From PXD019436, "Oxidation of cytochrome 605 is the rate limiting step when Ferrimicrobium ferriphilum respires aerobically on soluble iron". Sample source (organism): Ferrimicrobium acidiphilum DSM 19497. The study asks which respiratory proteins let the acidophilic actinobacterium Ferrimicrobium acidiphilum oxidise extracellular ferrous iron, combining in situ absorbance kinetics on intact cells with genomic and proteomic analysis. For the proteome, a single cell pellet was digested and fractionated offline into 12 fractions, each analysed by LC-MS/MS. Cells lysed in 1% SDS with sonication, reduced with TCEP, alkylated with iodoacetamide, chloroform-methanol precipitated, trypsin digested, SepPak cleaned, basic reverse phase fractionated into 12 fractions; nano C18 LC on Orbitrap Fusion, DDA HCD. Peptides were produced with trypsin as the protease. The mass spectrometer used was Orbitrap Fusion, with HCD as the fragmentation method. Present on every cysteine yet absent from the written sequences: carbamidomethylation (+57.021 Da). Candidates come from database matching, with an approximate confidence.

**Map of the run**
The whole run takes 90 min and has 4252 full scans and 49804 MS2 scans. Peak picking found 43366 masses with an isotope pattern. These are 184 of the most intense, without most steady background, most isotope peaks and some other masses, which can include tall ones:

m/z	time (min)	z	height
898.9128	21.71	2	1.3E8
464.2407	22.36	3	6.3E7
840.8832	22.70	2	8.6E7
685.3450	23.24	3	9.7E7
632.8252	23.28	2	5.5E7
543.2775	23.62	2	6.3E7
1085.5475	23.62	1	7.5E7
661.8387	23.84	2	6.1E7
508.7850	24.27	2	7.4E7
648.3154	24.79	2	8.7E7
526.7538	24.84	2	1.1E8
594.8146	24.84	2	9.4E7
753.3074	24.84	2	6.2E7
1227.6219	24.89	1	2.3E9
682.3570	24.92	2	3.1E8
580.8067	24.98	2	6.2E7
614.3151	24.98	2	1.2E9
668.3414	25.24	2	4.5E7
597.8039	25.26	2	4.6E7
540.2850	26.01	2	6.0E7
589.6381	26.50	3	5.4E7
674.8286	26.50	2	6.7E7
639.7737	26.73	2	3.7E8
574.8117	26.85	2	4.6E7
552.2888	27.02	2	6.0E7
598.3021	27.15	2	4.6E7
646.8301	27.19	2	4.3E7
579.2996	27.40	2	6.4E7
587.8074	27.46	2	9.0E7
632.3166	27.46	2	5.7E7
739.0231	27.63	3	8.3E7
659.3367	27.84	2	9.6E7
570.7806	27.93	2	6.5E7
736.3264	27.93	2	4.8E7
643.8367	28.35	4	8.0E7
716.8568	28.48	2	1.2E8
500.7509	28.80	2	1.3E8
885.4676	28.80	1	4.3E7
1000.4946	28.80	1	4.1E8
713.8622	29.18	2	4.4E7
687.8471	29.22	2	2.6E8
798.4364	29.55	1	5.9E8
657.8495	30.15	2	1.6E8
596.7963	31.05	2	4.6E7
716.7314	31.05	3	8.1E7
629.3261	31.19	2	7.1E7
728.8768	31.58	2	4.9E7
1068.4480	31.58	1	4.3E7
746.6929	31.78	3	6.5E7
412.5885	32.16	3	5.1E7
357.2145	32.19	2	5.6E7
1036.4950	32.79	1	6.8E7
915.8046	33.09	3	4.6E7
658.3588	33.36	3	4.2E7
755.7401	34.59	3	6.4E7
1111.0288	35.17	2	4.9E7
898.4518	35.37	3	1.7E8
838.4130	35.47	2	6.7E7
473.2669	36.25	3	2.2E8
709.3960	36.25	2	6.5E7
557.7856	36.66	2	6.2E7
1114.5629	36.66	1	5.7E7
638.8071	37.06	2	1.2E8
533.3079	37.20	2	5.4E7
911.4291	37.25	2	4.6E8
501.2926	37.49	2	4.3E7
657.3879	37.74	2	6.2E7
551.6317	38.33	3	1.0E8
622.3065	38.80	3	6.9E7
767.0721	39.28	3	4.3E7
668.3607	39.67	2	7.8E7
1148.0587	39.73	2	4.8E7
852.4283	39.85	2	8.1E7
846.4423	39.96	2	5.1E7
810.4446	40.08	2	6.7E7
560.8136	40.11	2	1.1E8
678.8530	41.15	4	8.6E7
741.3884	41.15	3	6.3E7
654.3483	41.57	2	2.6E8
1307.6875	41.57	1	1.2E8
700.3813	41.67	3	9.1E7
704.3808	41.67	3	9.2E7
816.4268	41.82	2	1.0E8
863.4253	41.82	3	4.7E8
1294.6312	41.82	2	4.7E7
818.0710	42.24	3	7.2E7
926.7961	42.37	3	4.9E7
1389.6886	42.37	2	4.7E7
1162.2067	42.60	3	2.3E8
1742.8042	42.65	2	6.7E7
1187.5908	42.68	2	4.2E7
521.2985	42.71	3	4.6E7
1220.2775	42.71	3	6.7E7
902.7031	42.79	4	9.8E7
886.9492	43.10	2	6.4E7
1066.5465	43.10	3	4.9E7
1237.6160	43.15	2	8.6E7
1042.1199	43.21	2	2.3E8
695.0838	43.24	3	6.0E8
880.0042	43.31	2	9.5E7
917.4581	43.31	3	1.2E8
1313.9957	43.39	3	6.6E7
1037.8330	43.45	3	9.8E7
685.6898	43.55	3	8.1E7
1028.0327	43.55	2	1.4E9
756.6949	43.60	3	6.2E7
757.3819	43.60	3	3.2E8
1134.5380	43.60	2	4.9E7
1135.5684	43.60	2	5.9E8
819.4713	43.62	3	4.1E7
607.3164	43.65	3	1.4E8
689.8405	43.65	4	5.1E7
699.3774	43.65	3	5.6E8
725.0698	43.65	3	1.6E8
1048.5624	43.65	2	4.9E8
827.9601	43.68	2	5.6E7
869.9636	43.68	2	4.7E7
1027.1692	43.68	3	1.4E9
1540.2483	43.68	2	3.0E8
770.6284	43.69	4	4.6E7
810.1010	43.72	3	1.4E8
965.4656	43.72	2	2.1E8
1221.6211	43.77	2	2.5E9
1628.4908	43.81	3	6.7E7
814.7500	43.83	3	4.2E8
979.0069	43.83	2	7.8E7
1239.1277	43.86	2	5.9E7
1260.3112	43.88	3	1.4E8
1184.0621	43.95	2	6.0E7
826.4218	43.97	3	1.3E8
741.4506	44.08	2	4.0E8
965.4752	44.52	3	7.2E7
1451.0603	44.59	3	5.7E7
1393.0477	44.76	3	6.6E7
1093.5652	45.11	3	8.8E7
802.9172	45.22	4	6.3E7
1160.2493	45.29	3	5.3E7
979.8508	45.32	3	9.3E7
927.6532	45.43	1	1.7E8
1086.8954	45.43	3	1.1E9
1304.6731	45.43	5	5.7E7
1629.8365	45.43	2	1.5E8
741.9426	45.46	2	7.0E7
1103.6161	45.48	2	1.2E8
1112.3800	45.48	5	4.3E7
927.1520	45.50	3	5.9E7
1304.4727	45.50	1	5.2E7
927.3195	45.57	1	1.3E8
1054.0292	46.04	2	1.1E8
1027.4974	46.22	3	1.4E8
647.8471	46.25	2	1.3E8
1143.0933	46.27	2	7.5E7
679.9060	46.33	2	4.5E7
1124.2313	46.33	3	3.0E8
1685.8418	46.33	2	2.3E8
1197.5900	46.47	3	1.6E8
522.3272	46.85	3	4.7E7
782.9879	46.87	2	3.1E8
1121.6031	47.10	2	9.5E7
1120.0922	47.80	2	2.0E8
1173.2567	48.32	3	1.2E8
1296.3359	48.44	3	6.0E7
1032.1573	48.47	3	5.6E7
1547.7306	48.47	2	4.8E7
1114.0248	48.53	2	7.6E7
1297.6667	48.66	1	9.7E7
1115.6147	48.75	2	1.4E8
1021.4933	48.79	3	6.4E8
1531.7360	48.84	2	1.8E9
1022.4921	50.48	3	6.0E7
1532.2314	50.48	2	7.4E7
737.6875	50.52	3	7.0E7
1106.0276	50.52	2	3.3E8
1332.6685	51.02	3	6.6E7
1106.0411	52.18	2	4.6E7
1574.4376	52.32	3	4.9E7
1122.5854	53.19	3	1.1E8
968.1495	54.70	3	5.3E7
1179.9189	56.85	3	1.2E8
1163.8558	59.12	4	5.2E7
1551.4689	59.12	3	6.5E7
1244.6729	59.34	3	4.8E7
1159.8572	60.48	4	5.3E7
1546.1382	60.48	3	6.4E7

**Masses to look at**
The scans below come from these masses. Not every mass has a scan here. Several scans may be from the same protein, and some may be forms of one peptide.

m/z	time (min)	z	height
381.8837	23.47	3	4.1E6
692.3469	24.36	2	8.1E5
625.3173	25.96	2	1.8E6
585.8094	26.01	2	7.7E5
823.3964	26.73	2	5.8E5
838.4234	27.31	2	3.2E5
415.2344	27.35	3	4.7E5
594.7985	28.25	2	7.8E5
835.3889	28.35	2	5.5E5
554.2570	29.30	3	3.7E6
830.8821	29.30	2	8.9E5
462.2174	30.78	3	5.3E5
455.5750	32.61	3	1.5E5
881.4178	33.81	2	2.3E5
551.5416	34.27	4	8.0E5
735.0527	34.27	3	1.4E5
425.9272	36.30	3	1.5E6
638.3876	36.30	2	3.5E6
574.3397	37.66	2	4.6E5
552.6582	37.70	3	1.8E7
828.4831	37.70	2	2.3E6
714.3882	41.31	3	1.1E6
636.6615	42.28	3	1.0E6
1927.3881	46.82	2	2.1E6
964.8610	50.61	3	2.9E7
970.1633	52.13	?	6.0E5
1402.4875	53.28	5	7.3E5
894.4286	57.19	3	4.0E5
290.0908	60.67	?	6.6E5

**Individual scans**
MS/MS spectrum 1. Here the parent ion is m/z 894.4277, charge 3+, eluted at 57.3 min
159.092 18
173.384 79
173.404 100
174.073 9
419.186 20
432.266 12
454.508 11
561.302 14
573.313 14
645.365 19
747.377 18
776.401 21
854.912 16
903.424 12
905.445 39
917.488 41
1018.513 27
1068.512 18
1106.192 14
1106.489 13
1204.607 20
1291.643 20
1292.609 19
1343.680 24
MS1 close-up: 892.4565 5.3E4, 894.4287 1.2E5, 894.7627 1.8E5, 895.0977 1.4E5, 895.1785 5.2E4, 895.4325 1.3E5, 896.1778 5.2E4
Candidate: VYNPVWTNPDGFSWIEMLLDER
Chance of being right: 0.90
Protein: Dimethyl sulfoxide reductase DmsA (dmsA, A0A0D8FXE4)
Explained peaks: 159.092 Imm-W, 419.186 y3+, 573.313 b5+, 645.365 y5+, 776.401 y6+, 905.445 y7+, 1018.513 y8+, 1204.607 y9+, 1291.643 y10+

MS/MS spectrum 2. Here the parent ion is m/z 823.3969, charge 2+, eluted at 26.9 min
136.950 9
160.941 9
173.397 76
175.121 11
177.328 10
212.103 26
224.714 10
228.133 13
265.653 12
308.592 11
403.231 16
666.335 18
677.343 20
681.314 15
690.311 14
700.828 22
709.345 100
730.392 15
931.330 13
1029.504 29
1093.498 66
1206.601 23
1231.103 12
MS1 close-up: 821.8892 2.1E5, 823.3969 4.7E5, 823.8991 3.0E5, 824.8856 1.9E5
Candidate: IDPNLSQ(+0.98)M(+15.99)QAQIDR
Chance of being right: 0.70
Other candidates: IDPNLSQM(+15.99)QAQ(+0.98)IDR (0.10); IDPNLSQM(+15.99)Q(+0.98)AQIDR (0.05)
The doubt is over which residue is modified.
Protein: SPBc2 prophage-derived glycosyltransferase SunS (sunS1, A0A0D8FWE2)
Explained peaks for the leading candidate: 175.121 y1+, 212.103 PN internal, 403.231 y3+, 677.343 y12-CH4SO++, 700.828 y12-NH3++, 709.345 y12++, 730.392 y6+, 1029.504 y9-CH4SO+, 1093.498 y9+, 1206.601 y10+

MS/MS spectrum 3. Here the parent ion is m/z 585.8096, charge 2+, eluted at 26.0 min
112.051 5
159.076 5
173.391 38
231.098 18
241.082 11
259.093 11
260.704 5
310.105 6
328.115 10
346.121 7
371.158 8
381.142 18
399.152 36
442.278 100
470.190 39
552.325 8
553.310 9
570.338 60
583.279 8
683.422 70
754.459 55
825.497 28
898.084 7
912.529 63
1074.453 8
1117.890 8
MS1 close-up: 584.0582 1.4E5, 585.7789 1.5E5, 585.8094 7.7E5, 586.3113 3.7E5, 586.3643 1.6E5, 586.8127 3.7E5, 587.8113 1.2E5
Candidate: EESAALQPLGR
Chance of being right: 0.99
Protein: 3-oxoacyl-[acyl-carrier-protein] reductase FabG (fabG2, A0A0D8FW55)
Explained peaks: 159.076 SA internal, 231.098 a2+, 241.082 b2-H2O+, 259.093 b2+, 328.115 b3-H2O+, 346.121 b3+, 399.152 b4-H2O+, 442.278 y4+, 470.190 b5-H2O+, 553.310 y5-NH3+, 570.338 y5+, 583.279 b6-H2O+, 683.422 y6+, 754.459 y7+, 825.497 y8+, 912.529 y9+

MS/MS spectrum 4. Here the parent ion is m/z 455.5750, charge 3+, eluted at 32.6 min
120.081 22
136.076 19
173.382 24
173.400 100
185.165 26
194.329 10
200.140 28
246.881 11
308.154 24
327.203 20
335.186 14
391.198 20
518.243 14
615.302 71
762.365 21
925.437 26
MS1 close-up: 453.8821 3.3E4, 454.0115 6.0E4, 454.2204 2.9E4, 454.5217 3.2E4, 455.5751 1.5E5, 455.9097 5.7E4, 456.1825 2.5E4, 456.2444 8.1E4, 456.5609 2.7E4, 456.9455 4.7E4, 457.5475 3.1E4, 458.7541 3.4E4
Candidate: IVNLYFPGAHPH
Chance of being right: 0.90
Protein: Tyrosine recombinase XerC (xerC2, A0A0D8FWF4)
Explained peaks: 120.081 Imm-F, 136.076 Imm-Y, 185.165 a2+, 308.154 y6++, 327.203 b3+, 391.198 NLY internal, 518.243 y5+, 615.302 y6+, 762.365 y7+, 925.437 y8+

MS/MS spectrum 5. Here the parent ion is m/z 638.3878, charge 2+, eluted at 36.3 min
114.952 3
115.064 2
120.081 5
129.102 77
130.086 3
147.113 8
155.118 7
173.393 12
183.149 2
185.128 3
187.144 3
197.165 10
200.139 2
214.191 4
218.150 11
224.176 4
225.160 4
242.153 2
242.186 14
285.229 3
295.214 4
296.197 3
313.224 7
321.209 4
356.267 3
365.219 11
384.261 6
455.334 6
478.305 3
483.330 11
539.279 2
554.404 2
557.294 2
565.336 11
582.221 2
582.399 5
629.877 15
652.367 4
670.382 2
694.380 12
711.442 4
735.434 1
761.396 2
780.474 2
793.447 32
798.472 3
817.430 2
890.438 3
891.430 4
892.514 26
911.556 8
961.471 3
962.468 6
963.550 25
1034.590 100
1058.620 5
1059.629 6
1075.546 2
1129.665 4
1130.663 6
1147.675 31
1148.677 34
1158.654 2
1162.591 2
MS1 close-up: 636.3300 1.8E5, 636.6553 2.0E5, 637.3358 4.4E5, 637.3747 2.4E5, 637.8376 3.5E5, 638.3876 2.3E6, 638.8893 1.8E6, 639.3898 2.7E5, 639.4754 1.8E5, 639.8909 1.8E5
Candidate: KIAAVVESIFAK
Chance of being right: 0.99
Protein: Oxoglutarate dehydrogenase inhibitor (odhI, A0A0D8FTU9)
Explained peaks: 120.081 Imm-F, 129.102 y1-H2O+, 130.086 y1-NH3+, 147.113 y1+, 185.128 IA internal, 200.139 y2-H2O+, 214.191 a2+, 218.150 y2+, 224.176 b2-H2O+, 225.160 b2-NH3+, 242.186 b2+, 285.229 a3+, 295.214 b3-H2O+, 296.197 b3-NH3+, 313.224 b3+, 356.267 a4+, 365.219 y3+, 384.261 b4+, 455.334 a5+, 478.305 y4+, 483.330 b5+, 554.404 a6+, 565.336 y5+, 582.399 b6+, 629.877 parent-NH3++, 694.380 y6+, 711.442 b7+, 793.447 y7+, 798.472 b8+, 892.514 y8+, 911.556 b9+, 963.550 y9+, 1034.590 y10+, 1058.620 b10+, 1059.629 b10+ isotope, 1129.665 b11+, 1147.675 y11+, 1148.677 y11+ isotope

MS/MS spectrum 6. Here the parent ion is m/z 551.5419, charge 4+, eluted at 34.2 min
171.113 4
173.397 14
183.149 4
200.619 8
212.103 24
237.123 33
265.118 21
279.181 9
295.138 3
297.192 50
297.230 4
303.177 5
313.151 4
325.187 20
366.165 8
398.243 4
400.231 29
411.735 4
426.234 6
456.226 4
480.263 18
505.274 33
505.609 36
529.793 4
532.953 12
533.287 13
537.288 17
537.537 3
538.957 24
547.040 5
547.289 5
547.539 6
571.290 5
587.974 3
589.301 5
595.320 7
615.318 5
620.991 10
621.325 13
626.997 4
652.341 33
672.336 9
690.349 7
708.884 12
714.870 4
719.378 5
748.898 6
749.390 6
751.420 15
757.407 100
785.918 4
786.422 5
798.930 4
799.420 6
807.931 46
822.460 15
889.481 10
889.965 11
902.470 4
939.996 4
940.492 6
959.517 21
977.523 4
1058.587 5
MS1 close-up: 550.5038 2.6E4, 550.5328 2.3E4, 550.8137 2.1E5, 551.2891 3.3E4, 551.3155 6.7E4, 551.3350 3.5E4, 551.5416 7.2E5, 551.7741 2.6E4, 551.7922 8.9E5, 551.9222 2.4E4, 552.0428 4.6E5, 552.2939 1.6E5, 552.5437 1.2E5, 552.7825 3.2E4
Candidate: GPGITYTPINMVHATLHPGAR
Chance of being right: 0.99
Protein: Quercetin 2,3-dioxygenase (yhhW, A0A0D8FYC3)
Explained peaks: 171.113 GI internal, 200.619 y4++, 212.103 b3+, 237.123 TY-CO internal, 265.118 TY internal, 297.192 a4+, 303.177 y3+, 325.187 b4+, 366.165 TYT internal, 398.243 a5+, 400.231 y4+, 411.735 y8++, 426.234 b5+, 456.226 PINM internal, 480.263 y9++, 505.274 y14+++, 505.609 y14+++ isotope, 529.793 y10++, 537.288 y5+, 538.957 y15+++, 547.040 parent-H2O++++, 547.289 parent-NH3++++, 547.539 parent-NH3++++ isotope, 571.290 b6-H2O+, 589.301 b6+, 595.320 y11++, 626.997 y17+++, 652.341 y12++, 672.336 b7-H2O+, 690.349 b7+, 708.884 y13++, 748.898 y14-NH3++, 751.420 y7+, 757.407 y14++, 798.930 y15-H2O++, 799.420 y15-NH3++, 807.931 y15++, 822.460 y8+, 902.470 b17++, 939.996 y17++, 940.492 y17++ isotope, 959.517 y9+, 1058.587 y10+

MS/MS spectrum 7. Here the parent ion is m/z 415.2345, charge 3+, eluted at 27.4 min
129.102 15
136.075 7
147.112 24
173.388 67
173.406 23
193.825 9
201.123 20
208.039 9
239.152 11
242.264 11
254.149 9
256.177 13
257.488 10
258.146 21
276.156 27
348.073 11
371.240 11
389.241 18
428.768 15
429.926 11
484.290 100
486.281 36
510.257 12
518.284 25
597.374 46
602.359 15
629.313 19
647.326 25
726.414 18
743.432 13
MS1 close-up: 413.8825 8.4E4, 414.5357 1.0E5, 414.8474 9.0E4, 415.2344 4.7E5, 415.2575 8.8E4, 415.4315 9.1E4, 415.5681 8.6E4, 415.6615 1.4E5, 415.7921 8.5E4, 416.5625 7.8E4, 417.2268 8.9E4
Candidate: VRVQ(+0.98)LEEIEK
Chance of being right: 0.98
Protein: Uncharacterized protein (FEAC_09580, A0A0D8FVX7)
Explained peaks: 129.102 y1-H2O+, 147.112 y1+, 239.152 b2-NH3+, 256.177 b2+, 258.146 y2-H2O+, 276.156 y2+, 389.241 y3+, 484.290 b4+, 518.284 y4+, 597.374 b5+, 629.313 y5-H2O+, 647.326 y5+, 726.414 b6+

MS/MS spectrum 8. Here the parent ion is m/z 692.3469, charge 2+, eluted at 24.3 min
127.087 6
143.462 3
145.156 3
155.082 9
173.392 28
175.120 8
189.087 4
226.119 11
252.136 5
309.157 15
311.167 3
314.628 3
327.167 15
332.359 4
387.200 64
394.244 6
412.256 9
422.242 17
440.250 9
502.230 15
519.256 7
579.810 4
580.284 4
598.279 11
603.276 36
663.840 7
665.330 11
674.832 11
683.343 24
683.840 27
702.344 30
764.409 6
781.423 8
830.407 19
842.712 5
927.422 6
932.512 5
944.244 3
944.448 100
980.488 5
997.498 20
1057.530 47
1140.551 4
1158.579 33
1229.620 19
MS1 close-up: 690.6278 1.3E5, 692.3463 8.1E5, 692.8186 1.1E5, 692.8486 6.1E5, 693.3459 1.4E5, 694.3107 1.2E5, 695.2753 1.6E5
Candidate: GPATINQVTDPDR
Chance of being right: 0.99
Protein: Dimethyl sulfoxide reductase DmsA (dmsA, A0A0D8FXE4)
Explained peaks: 127.087 a2+, 155.082 b2+, 175.120 y1+, 226.119 b3+, 309.157 b4-H2O+, 327.167 b4+, 387.200 y3+, 412.256 a5+, 422.242 b5-H2O+, 440.250 b5+, 502.230 y4+, 603.276 y5+, 663.840 y12++, 665.330 b7-NH3+, 683.343 parent-H2O++, 683.840 parent-NH3++, 702.344 y6+, 781.423 b8+, 830.407 y7+, 927.422 y8-NH3+, 944.448 y8+, 997.498 b10+, 1057.530 y9+, 1158.579 y10+, 1229.620 y11+

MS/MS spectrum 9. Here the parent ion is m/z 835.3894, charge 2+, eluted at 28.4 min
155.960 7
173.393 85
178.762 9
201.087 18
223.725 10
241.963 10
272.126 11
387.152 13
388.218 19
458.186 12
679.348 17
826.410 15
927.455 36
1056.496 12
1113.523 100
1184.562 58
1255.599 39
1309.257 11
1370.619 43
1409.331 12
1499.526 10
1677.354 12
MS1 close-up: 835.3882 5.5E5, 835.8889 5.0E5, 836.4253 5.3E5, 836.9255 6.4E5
Candidate: EAVDAAGETFYQGPSK
Chance of being right: 0.99
Protein: Dimethyl sulfoxide reductase DmsA (dmsA, A0A0D8FXE4)
Explained peaks: 201.087 b2+, 388.218 y4+, 679.348 y6+, 826.410 y7+, 927.455 y8+, 1056.496 y9+, 1113.523 y10+, 1184.562 y11+, 1255.599 y12+, 1370.619 y13+

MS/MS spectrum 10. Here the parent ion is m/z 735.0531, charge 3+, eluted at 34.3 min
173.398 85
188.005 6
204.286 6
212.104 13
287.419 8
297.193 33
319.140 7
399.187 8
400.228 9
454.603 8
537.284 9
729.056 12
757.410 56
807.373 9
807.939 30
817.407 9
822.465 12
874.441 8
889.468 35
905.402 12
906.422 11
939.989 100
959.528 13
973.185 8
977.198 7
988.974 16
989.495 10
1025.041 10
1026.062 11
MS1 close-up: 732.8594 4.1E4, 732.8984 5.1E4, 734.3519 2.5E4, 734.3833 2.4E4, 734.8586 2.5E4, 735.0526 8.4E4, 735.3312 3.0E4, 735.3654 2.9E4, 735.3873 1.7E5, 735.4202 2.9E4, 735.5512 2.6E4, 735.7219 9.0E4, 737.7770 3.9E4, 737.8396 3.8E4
The same neutral mass as scan 6, at another charge and at about the same time. Recurring here: scan 6's b3+, y4+, y5+, y8+, y9+, y14++, y15++ and y17++.
Candidate: GPGITYTPINMVHATLHPGAR
Chance of being right: 0.99
Protein: Quercetin 2,3-dioxygenase (yhhW, A0A0D8FYC3)
Explained peaks: 212.104 b3+, 400.228 y4+, 537.284 y5+, 729.056 parent-H2O+++, 757.410 y14++, 807.939 y15++, 822.465 y8+, 889.468 y16++, 939.989 y17++, 959.528 y9+, 1025.041 y19++

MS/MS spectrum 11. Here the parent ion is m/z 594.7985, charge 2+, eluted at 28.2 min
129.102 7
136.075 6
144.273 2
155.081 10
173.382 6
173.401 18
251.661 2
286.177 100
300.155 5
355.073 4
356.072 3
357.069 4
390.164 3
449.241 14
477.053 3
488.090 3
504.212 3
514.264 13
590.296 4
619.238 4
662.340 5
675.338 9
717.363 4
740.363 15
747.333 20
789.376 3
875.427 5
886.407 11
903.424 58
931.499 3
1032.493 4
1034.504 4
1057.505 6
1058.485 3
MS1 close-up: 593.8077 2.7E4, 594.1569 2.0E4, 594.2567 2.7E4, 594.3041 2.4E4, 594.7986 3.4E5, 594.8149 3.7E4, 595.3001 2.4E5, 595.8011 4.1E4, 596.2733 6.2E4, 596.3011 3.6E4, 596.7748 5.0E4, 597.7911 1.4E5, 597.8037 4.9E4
Candidate: GVKDNPEYPGL
Chance of being right: 0.99
Protein: SPBc2 prophage-derived glycosyltransferase SunS (sunS1, A0A0D8FWE2)
Explained peaks: 129.102 a2+, 136.075 Imm-Y, 155.081 PG internal, 286.177 y3+, 449.241 y4+, 504.212 NPEY internal, 514.264 b5+, 675.338 y6+, 740.363 b7+, 789.376 y7+, 875.427 a8+, 886.407 b8-NH3+, 903.424 b8+, 1032.493 y9+, 1057.505 b10+

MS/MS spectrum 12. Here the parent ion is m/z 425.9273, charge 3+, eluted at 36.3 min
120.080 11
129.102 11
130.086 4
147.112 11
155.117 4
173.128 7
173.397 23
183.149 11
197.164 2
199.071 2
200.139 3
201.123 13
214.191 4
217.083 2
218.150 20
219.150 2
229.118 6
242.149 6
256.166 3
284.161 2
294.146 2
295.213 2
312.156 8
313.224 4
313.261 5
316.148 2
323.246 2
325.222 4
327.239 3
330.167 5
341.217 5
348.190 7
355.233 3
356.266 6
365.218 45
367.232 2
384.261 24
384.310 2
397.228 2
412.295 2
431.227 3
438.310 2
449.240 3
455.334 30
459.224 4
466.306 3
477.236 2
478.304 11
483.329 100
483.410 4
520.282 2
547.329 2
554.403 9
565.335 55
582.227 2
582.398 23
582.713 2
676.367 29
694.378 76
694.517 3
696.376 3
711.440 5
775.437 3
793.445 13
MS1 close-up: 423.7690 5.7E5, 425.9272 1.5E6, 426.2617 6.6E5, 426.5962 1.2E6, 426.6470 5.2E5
The same neutral mass as scan 5, in a different charge state and at about the same time. The peaks in common include that scan's b7+, y1+, y2+, y3+, y4+, y5+, y6+ and y7+.
Candidate: KIAAVVESIFAK
Chance of being right: 0.99
Protein: Oxoglutarate dehydrogenase inhibitor (odhI, A0A0D8FTU9)
Explained peaks: 120.080 Imm-F, 129.102 y1-H2O+, 130.086 y1-NH3+, 147.112 y1+, 199.071 ES-H2O internal, 200.139 y2-H2O+, 201.123 y2-NH3+, 214.191 a2+, 217.083 ES internal, 218.150 y2+, 229.118 VE internal, 242.149 AAV internal, 256.166 IAA internal, 295.213 b3-H2O+, 312.156 ESI-H2O internal, 313.224 b3+, 316.148 VES internal, 330.167 ESI internal, 341.217 AAVV internal, 348.190 y3-NH3+, 355.233 IAAV internal, 356.266 a4+, 365.218 y3+, 367.232 b4-NH3+, 384.261 b4+, 397.228 y7++, 455.334 a5+, 466.306 b5-NH3+, 477.236 ESIF internal, 478.304 y4+, 483.329 b5+, 547.329 y5-H2O+, 554.403 a6+, 565.335 y5+, 582.398 b6+, 676.367 y6-H2O+, 694.378 y6+, 711.440 b7+, 775.437 y7-H2O+, 793.445 y7+

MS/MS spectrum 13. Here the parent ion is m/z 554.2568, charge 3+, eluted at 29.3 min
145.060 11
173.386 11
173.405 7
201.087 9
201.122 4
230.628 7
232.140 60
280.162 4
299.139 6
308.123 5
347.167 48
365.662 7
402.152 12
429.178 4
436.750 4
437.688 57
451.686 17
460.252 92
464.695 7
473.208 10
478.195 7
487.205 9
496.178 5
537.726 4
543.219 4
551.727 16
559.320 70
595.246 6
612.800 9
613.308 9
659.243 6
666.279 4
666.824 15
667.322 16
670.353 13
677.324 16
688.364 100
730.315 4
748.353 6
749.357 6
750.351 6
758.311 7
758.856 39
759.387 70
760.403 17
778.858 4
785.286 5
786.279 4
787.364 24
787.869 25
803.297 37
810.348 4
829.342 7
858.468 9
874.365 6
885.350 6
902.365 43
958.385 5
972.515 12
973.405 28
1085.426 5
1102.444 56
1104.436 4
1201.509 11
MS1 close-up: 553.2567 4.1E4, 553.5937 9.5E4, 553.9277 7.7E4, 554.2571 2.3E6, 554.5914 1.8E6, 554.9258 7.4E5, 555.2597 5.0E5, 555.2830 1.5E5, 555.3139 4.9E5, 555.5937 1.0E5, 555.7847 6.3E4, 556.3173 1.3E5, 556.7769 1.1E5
Candidate: SGYEDHNVAEVLDGR
Chance of being right: 0.99
Protein: Peptide chain release factor 2 (prfB, A0A0D8FUY5)
Explained peaks: 145.060 b2+, 201.087 AE internal, 230.628 y4++, 232.140 y2+, 280.162 y5++, 308.123 b3+, 347.167 y3+, 402.152 b7++, 451.686 b8++, 460.252 y4+, 478.195 b9-H2O++, 487.205 b9++, 496.178 EDHN internal, 543.219 b10-NH3++, 551.727 b10++, 559.320 y5+, 612.800 y11++, 670.353 y6-H2O+, 677.324 y12++, 688.364 y6+, 750.351 y13-NH3++, 758.856 y13++, 778.858 y14-NH3++, 785.286 b7-H2O+, 786.279 b7-NH3+, 787.364 y14++, 787.869 y14++ isotope, 803.297 b7+, 858.468 y8+, 874.365 a8+, 885.350 b8-NH3+, 902.365 b8+, 972.515 y9+, 973.405 b9+, 1085.426 b10-NH3+, 1102.444 b10+, 1201.509 b11+

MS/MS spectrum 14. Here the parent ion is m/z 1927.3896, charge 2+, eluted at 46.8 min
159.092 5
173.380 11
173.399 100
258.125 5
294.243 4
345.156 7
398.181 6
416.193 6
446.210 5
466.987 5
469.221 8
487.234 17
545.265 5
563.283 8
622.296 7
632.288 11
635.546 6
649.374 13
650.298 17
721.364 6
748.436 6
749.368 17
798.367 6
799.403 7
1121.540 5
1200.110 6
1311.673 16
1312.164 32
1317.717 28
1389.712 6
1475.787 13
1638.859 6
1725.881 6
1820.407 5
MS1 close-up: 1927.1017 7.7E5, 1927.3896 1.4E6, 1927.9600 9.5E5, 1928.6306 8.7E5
Candidate: no peptide assigned

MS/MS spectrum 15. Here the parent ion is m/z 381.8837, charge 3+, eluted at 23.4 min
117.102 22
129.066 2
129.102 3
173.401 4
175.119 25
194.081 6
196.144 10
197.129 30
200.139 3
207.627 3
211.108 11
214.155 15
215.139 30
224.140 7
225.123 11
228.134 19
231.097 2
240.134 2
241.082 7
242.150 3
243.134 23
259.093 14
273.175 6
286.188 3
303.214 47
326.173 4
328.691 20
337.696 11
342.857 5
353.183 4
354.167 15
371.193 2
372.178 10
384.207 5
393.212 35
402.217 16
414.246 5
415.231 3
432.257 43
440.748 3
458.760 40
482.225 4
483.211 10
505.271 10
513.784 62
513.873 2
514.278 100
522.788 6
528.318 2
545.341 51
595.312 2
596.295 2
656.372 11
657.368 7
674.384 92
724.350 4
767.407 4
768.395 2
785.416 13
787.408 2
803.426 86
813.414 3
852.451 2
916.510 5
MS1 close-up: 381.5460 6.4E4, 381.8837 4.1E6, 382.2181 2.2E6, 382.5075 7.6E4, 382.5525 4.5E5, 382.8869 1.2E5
Candidate: VQLEEIEKR
Chance of being right: 0.99
Protein: Uncharacterized protein (FEAC_09580, A0A0D8FVX7)
Explained peaks: 175.119 y1+, 200.139 a2+, 207.627 y3-H2O++, 211.108 b2-NH3+, 214.155 QL-CO internal, 215.139 LE-CO internal, 225.123 LE-H2O internal, 228.134 b2+, 231.097 EE-CO internal, 241.082 EE-H2O internal, 242.150 QL internal, 243.134 LE internal, 259.093 EE internal, 273.175 y4++, 286.188 y2-NH3+, 303.214 y2+, 328.691 y5-H2O++, 337.696 y5++, 353.183 QLE-H2O internal, 354.167 LEE-H2O internal, 371.193 QLE internal, 372.178 LEE internal, 393.212 y6-H2O++, 402.217 y6++, 414.246 y3-H2O+, 415.231 y3-NH3+, 432.257 y3+, 458.760 y7++, 513.784 y8-H2O++, 514.278 y8-NH3++, 522.788 y8++, 528.318 y4-NH3+, 545.341 y4+, 656.372 y5-H2O+, 674.384 y5+, 785.416 y6-H2O+, 803.426 y6+, 916.510 y7+

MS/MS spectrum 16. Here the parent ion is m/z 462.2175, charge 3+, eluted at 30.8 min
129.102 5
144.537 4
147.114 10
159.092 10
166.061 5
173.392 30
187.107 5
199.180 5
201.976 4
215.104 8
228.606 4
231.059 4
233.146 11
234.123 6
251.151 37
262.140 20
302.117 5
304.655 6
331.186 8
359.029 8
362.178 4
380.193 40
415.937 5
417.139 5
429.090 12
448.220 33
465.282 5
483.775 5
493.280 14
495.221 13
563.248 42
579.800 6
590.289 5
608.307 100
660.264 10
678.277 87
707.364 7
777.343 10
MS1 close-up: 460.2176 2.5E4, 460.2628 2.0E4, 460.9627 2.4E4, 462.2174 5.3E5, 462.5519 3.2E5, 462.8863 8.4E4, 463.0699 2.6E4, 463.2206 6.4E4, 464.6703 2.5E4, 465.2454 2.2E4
Candidate: LHEIDVDDWDK
Chance of being right: 0.99
Protein: 3-oxoacyl-[acyl-carrier-protein] reductase FabG (fabG2, A0A0D8FW55)
Explained peaks: 129.102 y1-H2O+, 147.114 y1+, 159.092 Imm-W, 187.107 DV-CO internal, 215.104 DV internal, 231.059 DD internal, 251.151 b2+, 262.140 y2+, 302.117 DW internal, 304.655 b5++, 362.178 b3-H2O+, 380.193 b3+, 417.139 DDW internal, 448.220 y3+, 465.282 a4+, 493.280 b4+, 495.221 HEID internal, 563.248 y4+, 590.289 b5-H2O+, 608.307 b5+, 660.264 y5-H2O+, 678.277 y5+, 707.364 b6+, 777.343 y6+

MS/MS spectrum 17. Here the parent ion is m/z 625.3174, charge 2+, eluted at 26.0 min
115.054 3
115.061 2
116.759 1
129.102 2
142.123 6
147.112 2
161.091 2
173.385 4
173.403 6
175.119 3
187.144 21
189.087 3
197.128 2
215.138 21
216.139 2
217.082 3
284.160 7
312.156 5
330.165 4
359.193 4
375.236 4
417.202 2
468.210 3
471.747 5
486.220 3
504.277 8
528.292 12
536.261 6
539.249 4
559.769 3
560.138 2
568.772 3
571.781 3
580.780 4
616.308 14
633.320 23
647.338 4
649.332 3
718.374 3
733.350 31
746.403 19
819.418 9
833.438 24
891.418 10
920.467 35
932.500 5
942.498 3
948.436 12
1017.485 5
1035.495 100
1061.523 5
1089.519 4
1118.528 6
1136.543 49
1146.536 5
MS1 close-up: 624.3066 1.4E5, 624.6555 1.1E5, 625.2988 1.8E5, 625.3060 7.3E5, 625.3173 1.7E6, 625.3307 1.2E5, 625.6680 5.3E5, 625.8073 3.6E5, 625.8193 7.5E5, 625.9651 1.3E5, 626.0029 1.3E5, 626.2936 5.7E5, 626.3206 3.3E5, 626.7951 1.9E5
Candidate: ITDSSLEETVR
Chance of being right: 0.99
Protein: Small ribosomal subunit protein bS6 (rpsF, A0A0D8FV68)
Explained peaks: 175.119 y1+, 187.144 a2+, 189.087 TD-CO internal, 197.128 b2-H2O+, 215.138 b2+, 217.082 TD internal, 312.156 b3-H2O+, 330.165 b3+, 375.236 y3+, 417.202 b4+, 486.220 b5-H2O+, 504.277 y4+, 559.769 y10-H2O++, 568.772 y10++, 616.308 parent-H2O++, 633.320 y5+, 746.403 y6+, 833.438 y7+, 920.467 y8+, 1017.485 y9-H2O+, 1035.495 y9+, 1118.528 y10-H2O+, 1136.543 y10+

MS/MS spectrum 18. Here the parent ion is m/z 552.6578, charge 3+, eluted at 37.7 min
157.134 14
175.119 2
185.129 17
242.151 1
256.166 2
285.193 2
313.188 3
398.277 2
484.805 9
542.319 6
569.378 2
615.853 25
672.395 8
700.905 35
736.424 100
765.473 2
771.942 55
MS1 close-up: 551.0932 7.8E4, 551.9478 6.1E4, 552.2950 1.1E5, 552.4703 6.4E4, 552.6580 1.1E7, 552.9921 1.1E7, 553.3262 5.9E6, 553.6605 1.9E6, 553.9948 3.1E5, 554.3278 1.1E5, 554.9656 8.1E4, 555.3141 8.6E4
Candidate: IAAGLFDSVGRPLALR
Chance of being right: 0.99
Protein: SPBc2 prophage-derived glycosyltransferase SunS (sunS1, A0A0D8FWE2)
Explained peaks: 157.134 a2+, 175.119 y1+, 185.129 b2+, 242.151 AGL internal, 256.166 b3+, 285.193 y5++, 313.188 b4+, 484.805 y9++, 542.319 y10++, 569.378 y5+, 615.853 y11++, 672.395 y12++, 700.905 y13++, 736.424 y14++, 765.473 y7-NH3+, 771.942 y15++

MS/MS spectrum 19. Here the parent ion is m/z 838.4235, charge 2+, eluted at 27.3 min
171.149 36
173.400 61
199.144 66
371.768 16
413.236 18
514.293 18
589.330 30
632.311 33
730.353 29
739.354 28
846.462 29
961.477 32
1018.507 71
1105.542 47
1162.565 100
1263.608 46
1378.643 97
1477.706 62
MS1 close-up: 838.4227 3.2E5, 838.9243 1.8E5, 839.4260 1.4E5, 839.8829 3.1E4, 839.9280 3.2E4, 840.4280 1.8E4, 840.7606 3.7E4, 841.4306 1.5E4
Candidate: VVVDTGSGDGTVDVVEK
Chance of being right: 0.99
Protein: SPBc2 prophage-derived glycosyltransferase SunS (sunS1, A0A0D8FWE2)
Explained peaks: 171.149 a2+, 199.144 b2+, 413.236 b4+, 514.293 b5+, 589.330 y5+, 632.311 y13++, 730.353 y15-H2O++, 739.354 y15++, 846.462 y8+, 961.477 y9+, 1018.507 y10+, 1105.542 y11+, 1162.565 y12+, 1263.608 y13+, 1378.643 y14+, 1477.706 y15+

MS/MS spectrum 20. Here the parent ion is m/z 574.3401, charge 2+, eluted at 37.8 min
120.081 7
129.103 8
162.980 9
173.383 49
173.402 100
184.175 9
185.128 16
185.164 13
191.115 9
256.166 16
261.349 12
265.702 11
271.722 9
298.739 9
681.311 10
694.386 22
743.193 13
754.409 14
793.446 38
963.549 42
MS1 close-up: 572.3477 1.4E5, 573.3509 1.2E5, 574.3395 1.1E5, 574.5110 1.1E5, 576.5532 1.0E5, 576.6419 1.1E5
Compared with scan 12, the neutral mass is about 128.09 Da lighter. The peaks in common include that scan's y6+ and y7+. Shifted by that mass: scan 12's b3+ to 185.128 (b2+ here), b4+ to 256.166 (b3+ here).
Candidate: IAAVVESIFAK
Chance of being right: 0.90
Protein: Oxoglutarate dehydrogenase inhibitor (odhI, A0A0D8FTU9)
Explained peaks: 120.081 Imm-F, 129.103 y1-H2O+, 185.128 b2+, 256.166 b3+, 694.386 y6+, 793.446 y7+, 963.549 y9+

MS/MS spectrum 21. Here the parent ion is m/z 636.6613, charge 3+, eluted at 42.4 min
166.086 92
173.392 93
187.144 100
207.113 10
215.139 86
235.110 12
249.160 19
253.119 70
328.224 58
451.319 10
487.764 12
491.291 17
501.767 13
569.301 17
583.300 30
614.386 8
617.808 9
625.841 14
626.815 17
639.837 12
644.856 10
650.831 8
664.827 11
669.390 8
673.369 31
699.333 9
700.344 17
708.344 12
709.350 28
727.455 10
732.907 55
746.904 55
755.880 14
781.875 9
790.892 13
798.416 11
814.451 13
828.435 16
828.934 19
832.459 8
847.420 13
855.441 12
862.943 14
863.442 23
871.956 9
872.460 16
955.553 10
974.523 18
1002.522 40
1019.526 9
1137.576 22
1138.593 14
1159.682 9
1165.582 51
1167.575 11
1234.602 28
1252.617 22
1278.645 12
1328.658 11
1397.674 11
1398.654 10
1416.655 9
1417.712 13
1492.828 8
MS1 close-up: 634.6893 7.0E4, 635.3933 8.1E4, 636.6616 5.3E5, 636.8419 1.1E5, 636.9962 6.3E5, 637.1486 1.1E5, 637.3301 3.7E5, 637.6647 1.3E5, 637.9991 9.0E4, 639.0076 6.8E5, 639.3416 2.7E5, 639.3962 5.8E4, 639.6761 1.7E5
Candidate: TLIYPIAHHLEGFYSF
Chance of being right: 0.99
Protein: Small ribosomal subunit protein bS6 (rpsF, A0A0D8FV68)
Explained peaks: 166.086 y1+, 187.144 a2+, 215.139 b2+, 235.110 y2-H2O+, 253.119 y2+, 328.224 b3+, 491.291 b4+, 644.856 b11++, 669.390 PIAHHL internal, 673.369 b12++, 700.344 y12-H2O++, 709.350 y12++, 746.904 b13++, 781.875 y13-H2O++, 790.892 y13++, 828.435 b14++, 828.934 b14++ isotope, 847.420 y14++, 862.943 b15-H2O++, 863.442 b15-H2O++ isotope, 871.956 b15++, 872.460 b15++ isotope, 1159.682 b10+, 1417.712 y12+

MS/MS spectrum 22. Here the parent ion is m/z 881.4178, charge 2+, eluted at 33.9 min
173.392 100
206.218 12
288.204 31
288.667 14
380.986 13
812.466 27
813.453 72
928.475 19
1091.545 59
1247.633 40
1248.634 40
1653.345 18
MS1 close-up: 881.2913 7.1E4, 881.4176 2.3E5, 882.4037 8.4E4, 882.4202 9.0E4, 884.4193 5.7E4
Candidate: EAADQGVYDPAQ(+0.98)LDIR
Chance of being right: 0.80
Protein: Tyrosine recombinase XerC (xerC2, A0A0D8FWF4), if the peptide is right
Explained peaks: 288.204 y2+, 813.453 y7+, 928.475 y8+, 1091.545 y9+, 1247.633 y11+, 1248.634 y11+ isotope

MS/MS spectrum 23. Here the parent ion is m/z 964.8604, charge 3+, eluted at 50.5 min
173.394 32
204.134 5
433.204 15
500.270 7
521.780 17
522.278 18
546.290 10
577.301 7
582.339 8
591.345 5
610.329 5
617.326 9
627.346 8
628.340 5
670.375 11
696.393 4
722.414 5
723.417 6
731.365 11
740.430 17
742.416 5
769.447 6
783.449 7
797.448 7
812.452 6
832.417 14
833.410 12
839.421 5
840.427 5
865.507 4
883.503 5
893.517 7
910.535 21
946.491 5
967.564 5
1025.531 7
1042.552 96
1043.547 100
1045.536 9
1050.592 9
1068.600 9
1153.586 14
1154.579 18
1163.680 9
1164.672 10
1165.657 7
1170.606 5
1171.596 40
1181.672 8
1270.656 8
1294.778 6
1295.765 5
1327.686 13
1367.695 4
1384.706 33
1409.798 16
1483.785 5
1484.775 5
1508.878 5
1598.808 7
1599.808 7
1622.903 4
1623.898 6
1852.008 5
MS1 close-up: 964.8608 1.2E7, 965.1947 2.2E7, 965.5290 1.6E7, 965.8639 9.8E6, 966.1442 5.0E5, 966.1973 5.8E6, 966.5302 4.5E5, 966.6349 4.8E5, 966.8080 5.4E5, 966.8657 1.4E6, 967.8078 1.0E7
Candidate: unknown

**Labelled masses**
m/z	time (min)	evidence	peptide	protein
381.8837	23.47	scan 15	VQLEEIEKR	Uncharacterized protein (A0A0D8FVX7)
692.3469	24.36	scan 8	GPATINQVTDPDR	dmsA
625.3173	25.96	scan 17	ITDSSLEETVR	rpsF
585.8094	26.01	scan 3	EESAALQPLGR	fabG2
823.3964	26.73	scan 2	IDPNLSQ(+0.98)M(+15.99)QAQIDR (site uncertain)	sunS1
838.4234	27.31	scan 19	VVVDTGSGDGTVDVVEK	sunS1
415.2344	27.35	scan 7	VRVQ(+0.98)LEEIEK	Uncharacterized protein (A0A0D8FVX7)
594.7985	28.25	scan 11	GVKDNPEYPGL	sunS1
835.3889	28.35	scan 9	EAVDAAGETFYQGPSK	dmsA
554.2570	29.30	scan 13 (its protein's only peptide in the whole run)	SGYEDHNVAEVLDGR	prfB (rests on one peptide)
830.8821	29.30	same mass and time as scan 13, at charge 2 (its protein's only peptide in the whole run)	SGYEDHNVAEVLDGR	prfB (rests on one peptide)
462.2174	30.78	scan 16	LHEIDVDDWDK	fabG2
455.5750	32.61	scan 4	IVNLYFPGAHPH	xerC2
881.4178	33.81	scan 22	EAADQGVYDPAQ(+0.98)LDIR (uncertain)	xerC2, if the peptide is right
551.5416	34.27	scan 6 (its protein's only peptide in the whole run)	GPGITYTPINMVHATLHPGAR	yhhW (rests on one peptide)
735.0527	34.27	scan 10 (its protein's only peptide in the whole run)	GPGITYTPINMVHATLHPGAR	yhhW (rests on one peptide)
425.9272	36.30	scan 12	KIAAVVESIFAK	odhI
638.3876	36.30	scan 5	KIAAVVESIFAK	odhI
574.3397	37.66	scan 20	IAAVVESIFAK	odhI
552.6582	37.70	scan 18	IAAGLFDSVGRPLALR	sunS1
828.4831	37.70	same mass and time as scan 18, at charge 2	IAAGLFDSVGRPLALR	sunS1
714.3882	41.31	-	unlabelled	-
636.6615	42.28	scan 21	TLIYPIAHHLEGFYSF	rpsF
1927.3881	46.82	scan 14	unlabelled	-
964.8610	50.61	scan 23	unlabelled	-
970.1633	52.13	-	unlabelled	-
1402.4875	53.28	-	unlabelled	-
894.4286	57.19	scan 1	VYNPVWTNPDGFSWIEMLLDER	dmsA
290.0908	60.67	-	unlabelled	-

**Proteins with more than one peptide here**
- Scans 1, 8 and 9: 3 peptides of Dimethyl sulfoxide reductase DmsA (dmsA, A0A0D8FXE4). These scans cover residues 16-31, 109-121 and 464-485 of its 967 residues.
- Scans 2, 11, 18 and 19: 4 peptides of SPBc2 prophage-derived glycosyltransferase SunS (sunS1, A0A0D8FWE2). These scans cover residues 131-147, 196-211, 370-380 and 455-468 of its 498 residues.
- Scans 3 and 16: 2 peptides of 3-oxoacyl-[acyl-carrier-protein] reductase FabG (fabG2, A0A0D8FW55). These scans cover residues 102-112 and 215-225 of its 265 residues.
- Scans 5, 12 and 20: 2 peptides of Oxoglutarate dehydrogenase inhibitor (odhI, A0A0D8FTU9). These scans cover residues 9-20 of its 219 residues.
- Scans 7 and 15: 2 peptides of Uncharacterized protein (FEAC_09580, A0A0D8FVX7). These scans cover residues 40-50 of its 126 residues.
- Scans 17 and 21: 2 peptides of Small ribosomal subunit protein bS6 (rpsF, A0A0D8FV68). These scans cover residues 19-29 and 57-72 of its 121 residues.